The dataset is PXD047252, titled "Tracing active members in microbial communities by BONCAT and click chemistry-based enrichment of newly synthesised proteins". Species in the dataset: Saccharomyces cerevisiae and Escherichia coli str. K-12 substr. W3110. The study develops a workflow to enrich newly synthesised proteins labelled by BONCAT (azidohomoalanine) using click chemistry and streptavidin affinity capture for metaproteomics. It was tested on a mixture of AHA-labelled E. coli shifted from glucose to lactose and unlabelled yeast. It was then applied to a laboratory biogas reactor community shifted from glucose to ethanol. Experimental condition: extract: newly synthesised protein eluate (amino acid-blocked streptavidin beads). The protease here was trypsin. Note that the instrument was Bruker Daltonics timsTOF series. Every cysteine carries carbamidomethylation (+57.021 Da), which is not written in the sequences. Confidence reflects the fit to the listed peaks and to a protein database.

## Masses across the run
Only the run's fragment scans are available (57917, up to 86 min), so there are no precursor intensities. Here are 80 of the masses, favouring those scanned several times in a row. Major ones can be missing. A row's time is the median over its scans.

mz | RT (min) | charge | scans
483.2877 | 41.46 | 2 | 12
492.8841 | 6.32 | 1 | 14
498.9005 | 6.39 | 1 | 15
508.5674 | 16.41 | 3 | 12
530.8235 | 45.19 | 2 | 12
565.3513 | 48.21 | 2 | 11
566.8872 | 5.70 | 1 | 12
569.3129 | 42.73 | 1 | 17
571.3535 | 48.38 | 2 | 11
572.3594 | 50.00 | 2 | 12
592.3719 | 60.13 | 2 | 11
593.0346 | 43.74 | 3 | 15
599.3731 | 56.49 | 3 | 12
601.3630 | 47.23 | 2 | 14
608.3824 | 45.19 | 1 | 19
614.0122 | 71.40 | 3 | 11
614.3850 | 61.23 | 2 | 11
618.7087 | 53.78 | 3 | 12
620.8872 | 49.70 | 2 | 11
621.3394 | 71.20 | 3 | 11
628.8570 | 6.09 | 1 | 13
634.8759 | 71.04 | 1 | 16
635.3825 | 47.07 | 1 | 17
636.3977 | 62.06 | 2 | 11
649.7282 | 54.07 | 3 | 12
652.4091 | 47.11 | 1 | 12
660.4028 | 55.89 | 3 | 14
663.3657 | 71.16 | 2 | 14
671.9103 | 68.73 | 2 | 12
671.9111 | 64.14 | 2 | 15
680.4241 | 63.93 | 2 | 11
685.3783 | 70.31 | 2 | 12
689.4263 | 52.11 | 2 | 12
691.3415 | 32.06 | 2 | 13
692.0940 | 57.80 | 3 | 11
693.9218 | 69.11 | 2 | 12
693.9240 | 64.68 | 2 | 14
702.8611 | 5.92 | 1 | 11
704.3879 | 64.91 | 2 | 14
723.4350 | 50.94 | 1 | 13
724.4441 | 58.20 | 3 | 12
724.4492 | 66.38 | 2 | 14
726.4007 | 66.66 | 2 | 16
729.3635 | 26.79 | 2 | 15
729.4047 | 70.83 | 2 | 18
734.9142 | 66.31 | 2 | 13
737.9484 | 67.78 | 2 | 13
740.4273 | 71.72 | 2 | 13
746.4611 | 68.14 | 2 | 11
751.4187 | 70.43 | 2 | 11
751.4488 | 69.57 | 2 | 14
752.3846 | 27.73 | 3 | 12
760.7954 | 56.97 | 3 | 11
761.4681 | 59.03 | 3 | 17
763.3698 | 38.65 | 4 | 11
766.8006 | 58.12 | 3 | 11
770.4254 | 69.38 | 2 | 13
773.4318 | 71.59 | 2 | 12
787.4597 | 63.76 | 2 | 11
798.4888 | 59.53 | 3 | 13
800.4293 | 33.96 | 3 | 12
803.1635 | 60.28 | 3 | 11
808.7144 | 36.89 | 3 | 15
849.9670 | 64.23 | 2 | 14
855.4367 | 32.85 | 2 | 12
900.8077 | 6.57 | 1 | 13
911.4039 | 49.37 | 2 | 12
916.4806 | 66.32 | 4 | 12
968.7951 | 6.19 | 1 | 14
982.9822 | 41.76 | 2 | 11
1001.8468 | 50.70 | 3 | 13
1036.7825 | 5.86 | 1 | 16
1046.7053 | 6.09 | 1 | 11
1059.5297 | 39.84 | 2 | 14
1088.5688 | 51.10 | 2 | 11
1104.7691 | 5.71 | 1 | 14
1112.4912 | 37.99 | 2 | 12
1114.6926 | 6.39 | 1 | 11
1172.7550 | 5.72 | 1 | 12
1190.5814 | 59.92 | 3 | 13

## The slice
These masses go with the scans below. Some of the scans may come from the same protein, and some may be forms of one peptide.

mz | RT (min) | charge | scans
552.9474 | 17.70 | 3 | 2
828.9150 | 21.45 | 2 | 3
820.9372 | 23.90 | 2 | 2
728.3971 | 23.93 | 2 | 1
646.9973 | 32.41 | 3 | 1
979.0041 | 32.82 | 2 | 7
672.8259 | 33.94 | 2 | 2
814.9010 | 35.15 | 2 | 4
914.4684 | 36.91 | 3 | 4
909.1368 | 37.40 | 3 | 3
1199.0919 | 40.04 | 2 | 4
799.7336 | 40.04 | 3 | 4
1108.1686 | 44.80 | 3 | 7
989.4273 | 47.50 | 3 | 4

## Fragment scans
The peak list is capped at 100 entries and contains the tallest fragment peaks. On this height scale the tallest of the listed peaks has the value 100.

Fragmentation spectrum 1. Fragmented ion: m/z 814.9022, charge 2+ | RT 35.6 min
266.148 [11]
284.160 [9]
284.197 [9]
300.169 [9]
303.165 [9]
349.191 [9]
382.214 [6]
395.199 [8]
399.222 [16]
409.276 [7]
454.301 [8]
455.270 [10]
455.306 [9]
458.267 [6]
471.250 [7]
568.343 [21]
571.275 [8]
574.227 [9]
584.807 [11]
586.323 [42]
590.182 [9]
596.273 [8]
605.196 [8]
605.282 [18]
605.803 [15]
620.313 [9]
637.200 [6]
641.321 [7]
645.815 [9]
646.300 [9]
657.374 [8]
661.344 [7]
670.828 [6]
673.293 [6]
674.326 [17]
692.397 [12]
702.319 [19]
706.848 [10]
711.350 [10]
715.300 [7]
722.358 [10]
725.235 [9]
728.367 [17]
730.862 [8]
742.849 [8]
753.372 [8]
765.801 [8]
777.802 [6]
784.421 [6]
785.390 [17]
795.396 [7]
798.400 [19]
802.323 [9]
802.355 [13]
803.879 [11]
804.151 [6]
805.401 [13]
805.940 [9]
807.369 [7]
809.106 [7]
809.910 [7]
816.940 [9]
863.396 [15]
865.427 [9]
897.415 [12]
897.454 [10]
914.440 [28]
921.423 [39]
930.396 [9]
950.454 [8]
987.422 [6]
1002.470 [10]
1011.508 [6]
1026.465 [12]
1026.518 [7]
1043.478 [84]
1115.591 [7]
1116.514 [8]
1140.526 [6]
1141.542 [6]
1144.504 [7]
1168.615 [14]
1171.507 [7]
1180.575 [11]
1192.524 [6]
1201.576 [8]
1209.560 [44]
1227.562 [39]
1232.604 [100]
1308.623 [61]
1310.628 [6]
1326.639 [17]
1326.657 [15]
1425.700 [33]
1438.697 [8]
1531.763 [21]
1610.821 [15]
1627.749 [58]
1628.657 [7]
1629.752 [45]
Matched peaks: 303.165 is y3; 586.323 is y6; 454.301 is b4; 568.343 is b5; 728.367 is b6; 785.390 is b7; 914.440 is b8; 1043.478 is b9; 1140.526 is b10; 1227.562 is b11; 1326.639 is b12; 1425.700 is b13; 471.250 is y5-H2O; 711.350 is b6-NH3; 897.415 is b8-NH3; 1026.465 is b9-NH3; 1209.560 is b11-H2O; 1308.623 is b12-H2O; 266.148 is int. PSV-H2O; 284.160 is int. PSV
Match: QIVLNCGEEPSVVAN
ID confidence: 99%
Source protein: Chaperonin GroEL (groEL, P0A6F7)

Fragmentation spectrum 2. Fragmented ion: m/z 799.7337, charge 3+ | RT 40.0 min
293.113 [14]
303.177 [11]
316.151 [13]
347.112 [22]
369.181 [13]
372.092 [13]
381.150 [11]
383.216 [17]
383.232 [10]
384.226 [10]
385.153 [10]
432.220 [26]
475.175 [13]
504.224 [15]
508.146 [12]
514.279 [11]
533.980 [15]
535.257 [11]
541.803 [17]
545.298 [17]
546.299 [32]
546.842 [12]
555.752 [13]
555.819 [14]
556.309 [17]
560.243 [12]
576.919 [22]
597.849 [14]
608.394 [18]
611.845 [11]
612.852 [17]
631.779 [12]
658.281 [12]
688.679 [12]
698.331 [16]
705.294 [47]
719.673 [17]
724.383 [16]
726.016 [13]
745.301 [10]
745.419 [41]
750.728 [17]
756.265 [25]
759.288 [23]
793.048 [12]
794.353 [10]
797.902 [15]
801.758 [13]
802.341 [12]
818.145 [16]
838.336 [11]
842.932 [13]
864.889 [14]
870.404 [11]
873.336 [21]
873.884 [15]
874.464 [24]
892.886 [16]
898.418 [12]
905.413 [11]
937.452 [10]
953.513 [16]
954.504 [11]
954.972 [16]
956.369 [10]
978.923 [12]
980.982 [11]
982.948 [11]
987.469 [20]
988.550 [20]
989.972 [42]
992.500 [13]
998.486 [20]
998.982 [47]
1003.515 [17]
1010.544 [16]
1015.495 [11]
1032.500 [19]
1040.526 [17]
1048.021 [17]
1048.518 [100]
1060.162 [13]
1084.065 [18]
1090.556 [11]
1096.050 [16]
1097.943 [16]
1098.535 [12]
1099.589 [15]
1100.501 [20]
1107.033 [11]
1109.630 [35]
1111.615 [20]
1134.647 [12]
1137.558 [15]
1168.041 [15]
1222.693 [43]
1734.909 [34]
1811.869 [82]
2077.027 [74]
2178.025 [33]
Matched peaks: 1010.544 is b9; 1109.630 is b10; 1222.693 is b11; 611.845 is b11^2+; 1811.869 is b16; 954.972 is b17^2+; 998.486 is b18^2+; 1048.021 is b19^2+; 384.226 is y4-H2O; 698.331 is y7-NH3; 385.153 is b4-H2O; 546.299 is b10-H2O^2+; 989.972 is b18-NH3^2+; 2077.027 is b19-H2O; 383.232 is int. PSVV; 998.982 is b18^2+ isotope
Match: AMEAPLRQIVLNCGEEPSVVAN
ID confidence: 80%
Source protein: Chaperonin GroEL (groEL, P0A6F7), if the peptide is right

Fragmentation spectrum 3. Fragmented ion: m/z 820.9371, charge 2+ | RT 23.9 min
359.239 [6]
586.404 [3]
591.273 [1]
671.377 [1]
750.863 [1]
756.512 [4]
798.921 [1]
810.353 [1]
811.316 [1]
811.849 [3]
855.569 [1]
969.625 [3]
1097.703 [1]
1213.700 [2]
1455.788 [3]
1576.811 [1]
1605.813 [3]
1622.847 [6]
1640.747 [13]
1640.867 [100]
Matched peaks: 359.239 is y3; 586.404 is y5; 756.512 is y7; 855.569 is y8; 969.625 is y9; 671.377 is y12^2+; 1455.788 is y13; 1640.867 is precursor
Match: GQNEDQNVGIKVALR
ID confidence: 90%
Source protein: Chaperonin GroEL (groEL, P0A6F7)

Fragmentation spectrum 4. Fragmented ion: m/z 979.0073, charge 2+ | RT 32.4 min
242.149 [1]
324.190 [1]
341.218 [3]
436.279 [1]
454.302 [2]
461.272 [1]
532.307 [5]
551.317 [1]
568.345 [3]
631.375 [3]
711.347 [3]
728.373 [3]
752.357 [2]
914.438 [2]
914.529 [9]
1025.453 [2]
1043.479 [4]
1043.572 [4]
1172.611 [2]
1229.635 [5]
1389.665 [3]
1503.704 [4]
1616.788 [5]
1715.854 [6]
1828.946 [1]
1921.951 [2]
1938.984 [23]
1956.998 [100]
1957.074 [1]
Compared with scan 1, the neutral mass is about 328.21 Da heavier. Recurring here: scan 1's b4, b5, b6, b8 and b9. Moved by the same mass: scan 1's y3 to 631.375 (y6 here), y6 to 914.529 (y9 here).
Matched peaks: 461.272 is y4; 532.307 is y5; 631.375 is y6; 914.529 is y9; 1043.572 is y10; 1172.611 is y11; 1229.635 is y12; 1389.665 is y13; 1503.704 is y14; 752.357 is y14^2+; 1616.788 is y15; 1715.854 is y16; 1828.946 is y17; 242.149 is b2; 341.218 is b3; 454.302 is b4; 568.345 is b5; 728.373 is b6; 914.438 is b8; 1043.479 is b9; 324.190 is b3-NH3; 551.317 is b5-NH3; 711.347 is b6-NH3; 1956.998 is precursor
Match: QIVLNCGEEPSVVANTVK
ID confidence: 99%
Source protein: Chaperonin GroEL (groEL, P0A6F7)

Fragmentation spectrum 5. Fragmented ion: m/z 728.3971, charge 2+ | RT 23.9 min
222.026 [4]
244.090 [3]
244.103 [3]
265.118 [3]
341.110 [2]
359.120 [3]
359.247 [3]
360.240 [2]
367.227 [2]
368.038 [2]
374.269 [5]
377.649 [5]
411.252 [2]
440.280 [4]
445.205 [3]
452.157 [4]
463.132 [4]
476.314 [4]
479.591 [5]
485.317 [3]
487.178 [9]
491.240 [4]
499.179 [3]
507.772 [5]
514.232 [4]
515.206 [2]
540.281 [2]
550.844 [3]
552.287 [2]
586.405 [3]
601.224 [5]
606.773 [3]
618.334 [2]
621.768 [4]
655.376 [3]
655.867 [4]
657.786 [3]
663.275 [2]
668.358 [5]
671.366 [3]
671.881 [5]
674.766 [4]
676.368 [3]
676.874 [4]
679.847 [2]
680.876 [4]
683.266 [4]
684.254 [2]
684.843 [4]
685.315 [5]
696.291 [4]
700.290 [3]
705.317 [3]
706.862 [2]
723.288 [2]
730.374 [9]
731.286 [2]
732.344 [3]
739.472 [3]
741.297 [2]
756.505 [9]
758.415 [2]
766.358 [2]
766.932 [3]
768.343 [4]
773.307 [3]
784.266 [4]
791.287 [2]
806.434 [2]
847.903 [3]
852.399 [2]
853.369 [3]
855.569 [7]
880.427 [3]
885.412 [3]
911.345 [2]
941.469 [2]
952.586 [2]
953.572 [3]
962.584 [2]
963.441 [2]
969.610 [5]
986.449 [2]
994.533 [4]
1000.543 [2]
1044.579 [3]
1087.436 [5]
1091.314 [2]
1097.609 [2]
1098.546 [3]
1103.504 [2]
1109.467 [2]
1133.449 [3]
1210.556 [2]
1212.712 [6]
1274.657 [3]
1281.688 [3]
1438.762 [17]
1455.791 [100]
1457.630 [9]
Relative to scan 3, this peptide measures about 185.08 Da lighter. Shared peaks include that scan's y3, y5, y7, y8, y9 and y12^2+.
Matched peaks: 359.247 is y3; 586.405 is y5; 756.505 is y7; 855.569 is y8; 969.610 is y9; 485.317 is y9^2+; 1212.712 is y11; 671.366 is y12^2+; 244.090 is b2; 359.120 is b3; 487.178 is b4; 601.224 is b5; 700.290 is b6; 1281.688 is b12; 739.472 is y7-NH3; 952.586 is y9-NH3; 341.110 is b3-H2O; 683.266 is b6-NH3; 852.399 is b8-H2O; 853.369 is b8-NH3; 491.240 is b9-NH3^2+; 540.281 is b10-H2O^2+; 1455.791 is precursor
Match: NEDQNVGIKVALR
ID confidence: 99%
Source protein: Chaperonin GroEL (groEL, P0A6F7)

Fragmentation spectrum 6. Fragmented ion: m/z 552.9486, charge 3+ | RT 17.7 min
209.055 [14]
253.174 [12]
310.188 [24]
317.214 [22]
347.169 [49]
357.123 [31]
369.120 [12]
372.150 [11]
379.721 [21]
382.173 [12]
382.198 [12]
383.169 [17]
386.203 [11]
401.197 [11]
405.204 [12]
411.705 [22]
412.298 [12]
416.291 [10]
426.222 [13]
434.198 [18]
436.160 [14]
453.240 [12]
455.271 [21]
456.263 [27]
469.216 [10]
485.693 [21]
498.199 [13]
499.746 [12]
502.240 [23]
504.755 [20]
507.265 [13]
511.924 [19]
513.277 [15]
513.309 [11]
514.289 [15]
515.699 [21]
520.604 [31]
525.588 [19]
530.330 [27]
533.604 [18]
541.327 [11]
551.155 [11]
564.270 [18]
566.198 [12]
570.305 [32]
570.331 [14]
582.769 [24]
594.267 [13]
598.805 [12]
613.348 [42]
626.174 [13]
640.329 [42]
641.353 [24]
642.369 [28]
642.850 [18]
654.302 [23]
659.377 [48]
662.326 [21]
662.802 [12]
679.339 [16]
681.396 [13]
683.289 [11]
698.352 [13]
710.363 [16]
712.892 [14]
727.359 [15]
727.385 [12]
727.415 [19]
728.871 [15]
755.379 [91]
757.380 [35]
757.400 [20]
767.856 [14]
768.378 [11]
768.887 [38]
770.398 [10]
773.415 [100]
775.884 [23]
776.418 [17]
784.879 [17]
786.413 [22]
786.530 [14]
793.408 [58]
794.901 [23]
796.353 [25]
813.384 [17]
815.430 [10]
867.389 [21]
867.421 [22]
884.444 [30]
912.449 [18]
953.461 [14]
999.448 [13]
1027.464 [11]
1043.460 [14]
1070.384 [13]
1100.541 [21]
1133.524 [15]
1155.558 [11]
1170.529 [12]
Matched peaks: 317.214 is y3; 416.291 is y4; 530.330 is y5; 773.415 is y7; 679.339 is y12^2+; 793.408 is y14^2+; 456.263 is b4; 513.277 is b5; 755.379 is b7; 999.448 is b9; 513.309 is y5-NH3; 641.353 is y6-NH3; 884.444 is y8-H2O; 499.746 is y9-H2O^2+; 564.270 is y10-NH3^2+; 727.385 is y13-NH3^2+; 784.879 is y14-NH3^2+; 867.389 is b8-NH3; 434.198 is b8-NH3^2+; 372.150 is int. QNE; 455.271 is int. LRGQ
Match: ADLRGQNEDQNVGIK
ID confidence: 99%
Source protein: Chaperonin GroEL (groEL, P0A6F7)

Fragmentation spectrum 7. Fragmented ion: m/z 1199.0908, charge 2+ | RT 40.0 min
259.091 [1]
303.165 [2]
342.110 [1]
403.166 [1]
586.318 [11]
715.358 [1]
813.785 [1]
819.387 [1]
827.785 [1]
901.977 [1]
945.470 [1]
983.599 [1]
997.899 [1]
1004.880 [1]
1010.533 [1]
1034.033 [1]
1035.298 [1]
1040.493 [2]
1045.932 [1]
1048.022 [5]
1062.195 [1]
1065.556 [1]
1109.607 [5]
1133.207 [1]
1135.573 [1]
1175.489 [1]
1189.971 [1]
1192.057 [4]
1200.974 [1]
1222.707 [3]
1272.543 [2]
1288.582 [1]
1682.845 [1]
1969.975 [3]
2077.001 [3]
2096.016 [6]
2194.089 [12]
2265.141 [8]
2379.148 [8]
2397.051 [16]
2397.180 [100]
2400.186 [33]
Against scan 1, this peptide measures about 768.38 Da heavier. Shared peaks include scan 1's y3 and y6. Shifted by that mass: that scan's b8 to 1682.845 (b15 here), b13 to 2194.089 (b20 here).
Matched peaks: 303.165 is y3; 586.318 is y6; 715.358 is y7; 1175.489 is y11; 1288.582 is y12; 403.166 is b4; 1010.533 is b9; 1109.607 is b10; 1222.707 is b11; 1682.845 is b15; 1048.022 is b19^2+; 2194.089 is b20; 2265.141 is b21; 2077.001 is b19-H2O; 2397.180 is precursor
Match: AMEAPLRQIVLNCGEEPSVVAN
ID confidence: 90%
Source protein: Chaperonin GroEL (groEL, P0A6F7)

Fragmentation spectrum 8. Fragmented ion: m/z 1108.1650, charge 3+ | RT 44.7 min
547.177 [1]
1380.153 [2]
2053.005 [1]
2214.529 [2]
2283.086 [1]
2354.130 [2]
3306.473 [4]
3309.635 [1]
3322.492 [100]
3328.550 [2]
Matched peaks: 2053.005 is y18; 2283.086 is y20; 2354.130 is y21; 1380.153 is y25^2+; 547.177 is b6-NH3; 3322.492 is precursor
Match: GGDGNYGYNAATEEYGNMIDMGILDPTKVTR
ID confidence: 60%
Source protein: Chaperonin GroEL (groEL, P0A6F7), if the peptide is right

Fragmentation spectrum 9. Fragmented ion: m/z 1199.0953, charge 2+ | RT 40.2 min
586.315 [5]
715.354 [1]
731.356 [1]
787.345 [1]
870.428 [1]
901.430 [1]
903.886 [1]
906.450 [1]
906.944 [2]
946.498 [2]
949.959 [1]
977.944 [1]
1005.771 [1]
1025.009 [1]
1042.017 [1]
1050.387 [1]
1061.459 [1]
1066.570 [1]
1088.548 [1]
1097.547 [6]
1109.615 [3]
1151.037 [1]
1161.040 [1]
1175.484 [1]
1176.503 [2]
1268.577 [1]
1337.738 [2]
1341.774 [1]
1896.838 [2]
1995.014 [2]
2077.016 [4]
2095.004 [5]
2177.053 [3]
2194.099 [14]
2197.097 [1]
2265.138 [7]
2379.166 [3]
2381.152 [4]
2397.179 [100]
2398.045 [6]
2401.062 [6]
The same precursor as scan 7 and at about the same time. The peaks in common include scan 7's b10, b20, b21, y6, y7 and y11.
Matched peaks: 586.315 is y6; 715.354 is y7; 901.430 is y9; 1061.459 is y10; 1175.484 is y11; 1995.014 is y18; 1109.615 is b10; 906.450 is b16^2+; 2095.004 is b19; 2194.099 is b20; 1097.547 is b20^2+; 2265.138 is b21; 1025.009 is y19-NH3^2+; 2077.016 is b19-H2O; 2177.053 is b20-NH3; 1088.548 is b20-H2O^2+; 2397.179 is precursor; 906.944 is b16^2+ isotope
Match: AMEAPLRQIVLNCGEEPSVVAN
ID confidence: 90%
Source protein: Chaperonin GroEL (groEL, P0A6F7)

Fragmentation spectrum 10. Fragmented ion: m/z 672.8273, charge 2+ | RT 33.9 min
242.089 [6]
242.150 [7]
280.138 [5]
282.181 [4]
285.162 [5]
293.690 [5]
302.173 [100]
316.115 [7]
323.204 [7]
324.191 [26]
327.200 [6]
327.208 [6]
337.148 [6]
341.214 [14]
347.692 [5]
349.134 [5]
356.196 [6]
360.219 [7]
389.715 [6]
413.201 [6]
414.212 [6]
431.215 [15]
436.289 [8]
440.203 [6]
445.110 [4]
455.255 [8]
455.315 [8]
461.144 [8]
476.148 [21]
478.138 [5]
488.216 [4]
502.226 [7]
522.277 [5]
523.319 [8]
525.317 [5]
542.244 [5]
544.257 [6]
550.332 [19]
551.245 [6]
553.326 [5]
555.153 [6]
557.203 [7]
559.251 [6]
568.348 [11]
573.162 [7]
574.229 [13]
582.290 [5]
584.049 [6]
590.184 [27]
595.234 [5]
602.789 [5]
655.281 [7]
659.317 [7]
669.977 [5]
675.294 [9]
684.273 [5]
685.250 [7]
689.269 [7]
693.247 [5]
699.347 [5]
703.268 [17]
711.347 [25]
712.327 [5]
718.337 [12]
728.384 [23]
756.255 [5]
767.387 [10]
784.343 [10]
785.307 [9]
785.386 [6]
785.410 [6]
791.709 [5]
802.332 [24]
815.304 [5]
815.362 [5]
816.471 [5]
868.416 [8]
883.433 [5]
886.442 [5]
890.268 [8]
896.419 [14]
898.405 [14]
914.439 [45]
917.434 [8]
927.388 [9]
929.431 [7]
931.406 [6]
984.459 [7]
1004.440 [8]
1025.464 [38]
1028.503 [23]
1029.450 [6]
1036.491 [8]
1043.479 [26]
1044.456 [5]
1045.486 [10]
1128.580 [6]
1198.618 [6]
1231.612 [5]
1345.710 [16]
Compared with scan 1, this peptide measures about 284.15 Da lighter. The peaks in common include scan 1's b5, b6, b7, b8 and b9. Moved by the same mass: that scan's y6 to 302.173 (y3 here).
Matched peaks: 302.173 is y3; 431.215 is y4; 1004.440 is y9; 242.150 is b2; 341.214 is b3; 568.348 is b5; 728.384 is b6; 785.386 is b7; 914.439 is b8; 1043.479 is b9; 413.201 is y4-H2O; 542.244 is y5-H2O; 323.204 is b3-H2O; 324.191 is b3-NH3; 436.289 is b4-H2O; 550.332 is b5-H2O; 711.347 is b6-NH3; 767.387 is b7-H2O; 896.419 is b8-H2O; 1025.464 is b9-H2O; 886.442 is a8; 316.115 is int. GEE; 461.144 is int. NCGE; 476.148 is int. CGEE
Match: QIVLNCGEEPSV
ID confidence: 99%
Source protein: Chaperonin GroEL (groEL, P0A6F7)

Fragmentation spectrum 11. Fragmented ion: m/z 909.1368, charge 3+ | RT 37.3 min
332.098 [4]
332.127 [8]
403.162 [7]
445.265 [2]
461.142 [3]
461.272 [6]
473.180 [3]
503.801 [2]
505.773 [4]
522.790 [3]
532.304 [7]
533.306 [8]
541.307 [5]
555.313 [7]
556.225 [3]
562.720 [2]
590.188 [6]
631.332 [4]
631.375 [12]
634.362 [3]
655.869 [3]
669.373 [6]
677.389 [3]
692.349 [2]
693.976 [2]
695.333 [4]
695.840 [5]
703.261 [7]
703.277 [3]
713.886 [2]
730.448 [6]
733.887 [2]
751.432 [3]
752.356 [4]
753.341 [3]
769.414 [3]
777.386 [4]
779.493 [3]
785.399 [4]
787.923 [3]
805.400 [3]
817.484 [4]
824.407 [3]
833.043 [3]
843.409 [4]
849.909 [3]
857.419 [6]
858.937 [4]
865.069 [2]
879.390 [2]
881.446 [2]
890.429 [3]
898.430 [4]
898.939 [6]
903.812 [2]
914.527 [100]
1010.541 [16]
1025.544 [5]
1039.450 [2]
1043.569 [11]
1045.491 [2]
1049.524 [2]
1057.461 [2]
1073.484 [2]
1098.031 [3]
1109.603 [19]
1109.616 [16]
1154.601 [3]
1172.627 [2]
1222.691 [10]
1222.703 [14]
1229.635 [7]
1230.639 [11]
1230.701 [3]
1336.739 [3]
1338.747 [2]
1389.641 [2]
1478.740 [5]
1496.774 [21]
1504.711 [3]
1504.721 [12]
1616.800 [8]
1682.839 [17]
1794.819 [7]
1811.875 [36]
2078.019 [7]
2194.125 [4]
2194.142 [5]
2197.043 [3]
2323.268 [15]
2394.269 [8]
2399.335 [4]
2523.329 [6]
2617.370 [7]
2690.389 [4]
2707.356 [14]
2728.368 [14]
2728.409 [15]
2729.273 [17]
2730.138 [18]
Relative to scan 9, this peptide measures about 328.21 Da heavier. The peaks in common include that scan's b10 and b20. Moved by the same mass: that scan's y6 to 914.527 (y9 here), y7 to 1043.569 (y10 here), y9 to 1229.635 (y12 here), y10 to 1389.641 (y13 here), y18 to 2323.268 (y21 here).
Matched peaks: 461.272 is y4; 532.304 is y5; 631.375 is y6; 730.448 is y7; 817.484 is y8; 914.527 is y9; 1043.569 is y10; 1172.627 is y11; 1229.635 is y12; 1389.641 is y13; 695.333 is y13^2+; 752.356 is y14^2+; 1616.800 is y15; 2323.268 is y21; 2394.269 is y22; 2523.329 is y23; 332.127 is b3; 403.162 is b4; 769.414 is b7; 1010.541 is b9; 505.773 is b9^2+; 1109.616 is b10; 555.313 is b10^2+; 1222.703 is b11; 1336.739 is b12; 1496.774 is b13; 777.386 is b14^2+; 1682.839 is b15; 1811.875 is b16; 2194.125 is b20; 1025.544 is y10-H2O; 1154.601 is y11-H2O; 849.909 is y16-NH3^2+; 1478.740 is b13-H2O; 1794.819 is b16-NH3; 2078.019 is b19-NH3; 461.142 is int. NCGE; 695.840 is y13^2+ isotope; 1230.639 is y12 isotope
Match: AMEAPLRQIVLNCGEEPSVVANTVK
ID confidence: 99%
Source protein: Chaperonin GroEL (groEL, P0A6F7)

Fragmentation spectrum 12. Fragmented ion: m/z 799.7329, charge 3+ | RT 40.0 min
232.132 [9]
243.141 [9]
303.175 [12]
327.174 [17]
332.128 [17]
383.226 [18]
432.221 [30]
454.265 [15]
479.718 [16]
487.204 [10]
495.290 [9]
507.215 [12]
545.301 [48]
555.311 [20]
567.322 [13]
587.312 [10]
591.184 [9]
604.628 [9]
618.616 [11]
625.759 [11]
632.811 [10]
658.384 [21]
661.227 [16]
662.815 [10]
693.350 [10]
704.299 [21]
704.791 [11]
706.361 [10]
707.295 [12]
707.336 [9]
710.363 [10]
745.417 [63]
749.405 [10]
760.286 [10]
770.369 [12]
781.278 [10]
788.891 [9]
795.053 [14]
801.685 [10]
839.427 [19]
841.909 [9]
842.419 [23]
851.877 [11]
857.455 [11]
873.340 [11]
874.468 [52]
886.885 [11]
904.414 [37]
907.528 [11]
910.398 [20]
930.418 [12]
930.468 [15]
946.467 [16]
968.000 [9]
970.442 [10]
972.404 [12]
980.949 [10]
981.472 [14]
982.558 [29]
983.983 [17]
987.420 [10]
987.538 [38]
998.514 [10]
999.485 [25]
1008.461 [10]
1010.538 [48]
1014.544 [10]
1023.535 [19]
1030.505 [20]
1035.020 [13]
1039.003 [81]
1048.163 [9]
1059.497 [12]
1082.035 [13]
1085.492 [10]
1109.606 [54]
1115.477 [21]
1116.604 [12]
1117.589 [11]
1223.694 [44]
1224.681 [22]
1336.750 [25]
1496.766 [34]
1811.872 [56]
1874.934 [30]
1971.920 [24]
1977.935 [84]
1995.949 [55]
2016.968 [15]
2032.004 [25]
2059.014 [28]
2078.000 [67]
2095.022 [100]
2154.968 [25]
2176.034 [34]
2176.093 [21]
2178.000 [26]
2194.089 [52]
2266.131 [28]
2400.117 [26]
The same neutral mass as scan 9, at another charge and at about the same time. Recurring here: scan 9's b10, b19 and b20.
Matched peaks: 332.128 is b3; 1010.538 is b9; 1109.606 is b10; 555.311 is b10^2+; 1336.750 is b12; 1496.766 is b13; 841.909 is b15^2+; 1811.872 is b16; 1995.949 is b18; 2095.022 is b19; 2194.089 is b20; 1977.935 is b18-H2O; 2078.000 is b19-NH3; 1039.003 is b19-H2O^2+; 2176.093 is b20-H2O; 383.226 is int. PSVV; 454.265 is int. PSVVA
Match: AMEAPLRQIVLNCGEEPSVVAN
ID confidence: 85%
Source protein: Chaperonin GroEL (groEL, P0A6F7)

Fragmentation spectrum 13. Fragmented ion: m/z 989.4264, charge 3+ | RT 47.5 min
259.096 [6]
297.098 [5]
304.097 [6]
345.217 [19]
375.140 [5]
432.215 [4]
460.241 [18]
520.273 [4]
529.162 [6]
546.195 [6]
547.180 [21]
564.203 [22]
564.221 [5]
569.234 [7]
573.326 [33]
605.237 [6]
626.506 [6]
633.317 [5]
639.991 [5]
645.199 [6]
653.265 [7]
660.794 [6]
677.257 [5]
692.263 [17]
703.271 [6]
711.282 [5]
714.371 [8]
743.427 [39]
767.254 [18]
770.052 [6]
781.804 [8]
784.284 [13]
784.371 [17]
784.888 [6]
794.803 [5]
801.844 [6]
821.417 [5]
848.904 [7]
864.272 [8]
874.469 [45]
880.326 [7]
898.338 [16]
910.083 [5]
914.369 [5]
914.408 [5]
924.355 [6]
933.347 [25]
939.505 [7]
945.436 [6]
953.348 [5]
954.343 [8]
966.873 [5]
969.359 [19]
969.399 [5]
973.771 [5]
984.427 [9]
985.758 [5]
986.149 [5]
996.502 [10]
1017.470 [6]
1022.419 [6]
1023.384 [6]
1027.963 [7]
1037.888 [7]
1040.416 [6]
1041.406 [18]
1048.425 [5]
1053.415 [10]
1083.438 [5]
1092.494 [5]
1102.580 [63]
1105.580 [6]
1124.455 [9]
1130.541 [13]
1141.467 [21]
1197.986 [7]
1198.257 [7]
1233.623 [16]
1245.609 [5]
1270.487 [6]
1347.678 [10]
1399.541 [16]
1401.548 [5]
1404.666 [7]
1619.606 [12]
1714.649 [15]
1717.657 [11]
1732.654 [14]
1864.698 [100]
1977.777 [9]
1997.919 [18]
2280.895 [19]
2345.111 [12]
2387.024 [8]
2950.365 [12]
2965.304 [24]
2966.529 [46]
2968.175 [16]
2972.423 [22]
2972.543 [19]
Matched peaks: 345.217 is y3; 460.241 is y4; 573.326 is y5; 743.427 is y7; 874.469 is y8; 1102.580 is y10; 1233.623 is y11; 1347.678 is y12; 1404.666 is y13; 784.371 is y14^2+; 848.904 is y15^2+; 1997.919 is y18; 564.203 is b6; 784.284 is b8; 898.338 is b9; 969.359 is b10; 1040.416 is b11; 1141.467 is b12; 1270.487 is b13; 1399.541 is b14; 1619.606 is b16; 1864.698 is b18; 1977.777 is b19; 2280.895 is b22; 546.195 is b6-H2O; 547.180 is b6-NH3; 767.254 is b8-NH3; 880.326 is b9-H2O; 1023.384 is b11-NH3; 304.097 is int. DMG
Match: GGDGNYGYNAATEEYGNMIDMGILDPTK
ID confidence: 99%
Source protein: Chaperonin GroEL (groEL, P0A6F7)

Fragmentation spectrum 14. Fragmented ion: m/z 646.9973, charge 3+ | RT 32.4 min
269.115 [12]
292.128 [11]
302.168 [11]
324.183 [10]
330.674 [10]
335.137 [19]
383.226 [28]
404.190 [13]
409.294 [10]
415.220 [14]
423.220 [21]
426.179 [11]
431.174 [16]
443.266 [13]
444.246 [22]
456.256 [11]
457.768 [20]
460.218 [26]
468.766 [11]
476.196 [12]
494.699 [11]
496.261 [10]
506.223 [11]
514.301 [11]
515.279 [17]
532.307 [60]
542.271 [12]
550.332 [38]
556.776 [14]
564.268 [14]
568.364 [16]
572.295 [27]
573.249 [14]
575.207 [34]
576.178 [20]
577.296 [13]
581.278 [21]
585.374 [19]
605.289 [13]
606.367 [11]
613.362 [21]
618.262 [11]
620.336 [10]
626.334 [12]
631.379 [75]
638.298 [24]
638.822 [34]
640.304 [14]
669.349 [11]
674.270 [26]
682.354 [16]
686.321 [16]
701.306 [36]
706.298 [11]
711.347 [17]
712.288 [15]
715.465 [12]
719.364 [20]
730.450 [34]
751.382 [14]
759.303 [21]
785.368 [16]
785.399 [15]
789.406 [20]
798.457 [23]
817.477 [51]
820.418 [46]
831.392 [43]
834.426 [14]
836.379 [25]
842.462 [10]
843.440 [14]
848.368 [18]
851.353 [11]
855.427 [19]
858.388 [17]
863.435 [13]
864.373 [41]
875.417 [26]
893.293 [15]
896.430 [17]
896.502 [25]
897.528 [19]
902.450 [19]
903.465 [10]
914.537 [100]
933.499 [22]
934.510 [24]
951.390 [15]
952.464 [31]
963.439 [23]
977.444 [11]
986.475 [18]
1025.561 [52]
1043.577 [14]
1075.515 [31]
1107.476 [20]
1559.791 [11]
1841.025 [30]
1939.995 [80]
Matched peaks: 532.307 is y5; 631.379 is y6; 730.450 is y7; 817.477 is y8; 914.537 is y9; 457.768 is y9^2+; 1043.577 is y10; 686.321 is y13^2+; 785.399 is b7; 896.430 is b8; 443.266 is y4-H2O; 444.246 is y4-NH3; 514.301 is y5-H2O; 515.279 is y5-NH3; 613.362 is y6-H2O; 1025.561 is y10-H2O; 550.332 is b5-H2O; 711.347 is b6-NH3
Match: QIVLNCGE(-18.01)EPSVVANTVK
ID confidence: 35%
Source protein: Chaperonin GroEL (groEL, P0A6F7), if the peptide is right

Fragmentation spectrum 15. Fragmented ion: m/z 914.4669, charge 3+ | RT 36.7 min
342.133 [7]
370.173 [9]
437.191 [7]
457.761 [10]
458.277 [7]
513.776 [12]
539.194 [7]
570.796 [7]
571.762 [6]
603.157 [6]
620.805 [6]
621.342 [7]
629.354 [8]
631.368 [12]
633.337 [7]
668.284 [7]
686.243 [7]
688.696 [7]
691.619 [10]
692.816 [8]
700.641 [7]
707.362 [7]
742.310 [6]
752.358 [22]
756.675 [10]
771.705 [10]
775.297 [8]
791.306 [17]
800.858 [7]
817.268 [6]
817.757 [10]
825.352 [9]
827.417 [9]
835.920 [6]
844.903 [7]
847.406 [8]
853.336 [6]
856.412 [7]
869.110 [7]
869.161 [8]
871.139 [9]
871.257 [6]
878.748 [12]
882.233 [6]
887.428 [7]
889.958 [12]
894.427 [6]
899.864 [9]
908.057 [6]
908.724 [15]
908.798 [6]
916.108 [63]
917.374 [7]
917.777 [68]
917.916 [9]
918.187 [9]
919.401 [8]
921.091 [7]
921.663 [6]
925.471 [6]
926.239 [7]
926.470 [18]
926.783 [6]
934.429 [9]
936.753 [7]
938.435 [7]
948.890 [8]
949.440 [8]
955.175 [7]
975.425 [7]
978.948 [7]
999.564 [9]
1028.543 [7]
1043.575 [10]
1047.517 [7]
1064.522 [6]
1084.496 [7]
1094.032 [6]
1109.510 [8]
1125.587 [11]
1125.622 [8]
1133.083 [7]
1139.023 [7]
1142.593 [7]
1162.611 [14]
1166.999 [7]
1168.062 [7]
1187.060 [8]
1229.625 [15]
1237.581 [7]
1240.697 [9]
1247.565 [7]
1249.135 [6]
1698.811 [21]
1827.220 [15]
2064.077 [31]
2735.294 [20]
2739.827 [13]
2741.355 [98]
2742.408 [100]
Against scan 11, the neutral mass is about 15.99 Da heavier. Recurring here: that scan's y6, y10, y12 and y14^2+. Shifted by that mass, divided by the ion's charge: that scan's b9^2+ to 513.776, b10 to 1125.622, b15 to 1698.811.
Matched peaks: 631.368 is y6; 457.761 is y9^2+; 1043.575 is y10; 1229.625 is y12; 752.358 is y14^2+; 513.776 is b9^2+; 1125.622 is b10; 1698.811 is b15; 1047.517 is b19-NH3^2+; 908.798 is precursor-NH3^3+
Match: AM(+15.99)EAPLRQIVLNCGEEPSVVANTVK
ID confidence: 90%
Source protein: Chaperonin GroEL (groEL, P0A6F7)

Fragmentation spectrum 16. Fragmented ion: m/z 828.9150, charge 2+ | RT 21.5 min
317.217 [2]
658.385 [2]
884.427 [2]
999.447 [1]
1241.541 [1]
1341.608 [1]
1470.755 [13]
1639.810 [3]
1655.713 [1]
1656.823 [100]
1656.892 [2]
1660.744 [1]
Matched peaks: 317.217 is y3; 658.385 is y6; 1470.755 is y13; 884.427 is b8; 999.447 is b9; 1241.541 is b11; 1656.823 is precursor
Match: ADLRGQNEDQNVGIK
ID confidence: 90%
Source protein: Chaperonin GroEL (groEL, P0A6F7)

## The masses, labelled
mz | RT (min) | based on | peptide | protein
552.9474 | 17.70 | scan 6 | ADLRGQNEDQNVGIK | groEL
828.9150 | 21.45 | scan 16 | ADLRGQNEDQNVGIK | groEL
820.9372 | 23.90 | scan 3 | GQNEDQNVGIKVALR | groEL
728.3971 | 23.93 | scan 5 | NEDQNVGIKVALR | groEL
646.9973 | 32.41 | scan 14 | QIVLNCGE(-18.01)EPSVVANTVK (only a guess) | groEL, if the peptide is right
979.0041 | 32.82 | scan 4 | QIVLNCGEEPSVVANTVK | groEL
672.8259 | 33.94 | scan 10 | QIVLNCGEEPSV | groEL
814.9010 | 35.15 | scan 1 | QIVLNCGEEPSVVAN | groEL
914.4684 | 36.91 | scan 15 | AM(+15.99)EAPLRQIVLNCGEEPSVVANTVK | groEL
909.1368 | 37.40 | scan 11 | AMEAPLRQIVLNCGEEPSVVANTVK | groEL
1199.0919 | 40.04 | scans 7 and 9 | AMEAPLRQIVLNCGEEPSVVAN | groEL
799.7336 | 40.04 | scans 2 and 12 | AMEAPLRQIVLNCGEEPSVVAN | groEL
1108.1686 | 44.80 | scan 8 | GGDGNYGYNAATEEYGNMIDMGILDPTKVTR (uncertain) | groEL, if the peptide is right
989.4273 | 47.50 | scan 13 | GGDGNYGYNAATEEYGNMIDMGILDPTK | groEL

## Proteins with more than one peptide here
- Scans 1, 3, 4, 5, 6, 7, 9, 10, 11, 12, 13, 15 and 16: 9 peptides of Chaperonin GroEL (groEL, P0A6F7). These scans cover residues 427-498 of its 548 residues. Scans 2, 8 and 14 may belong here too.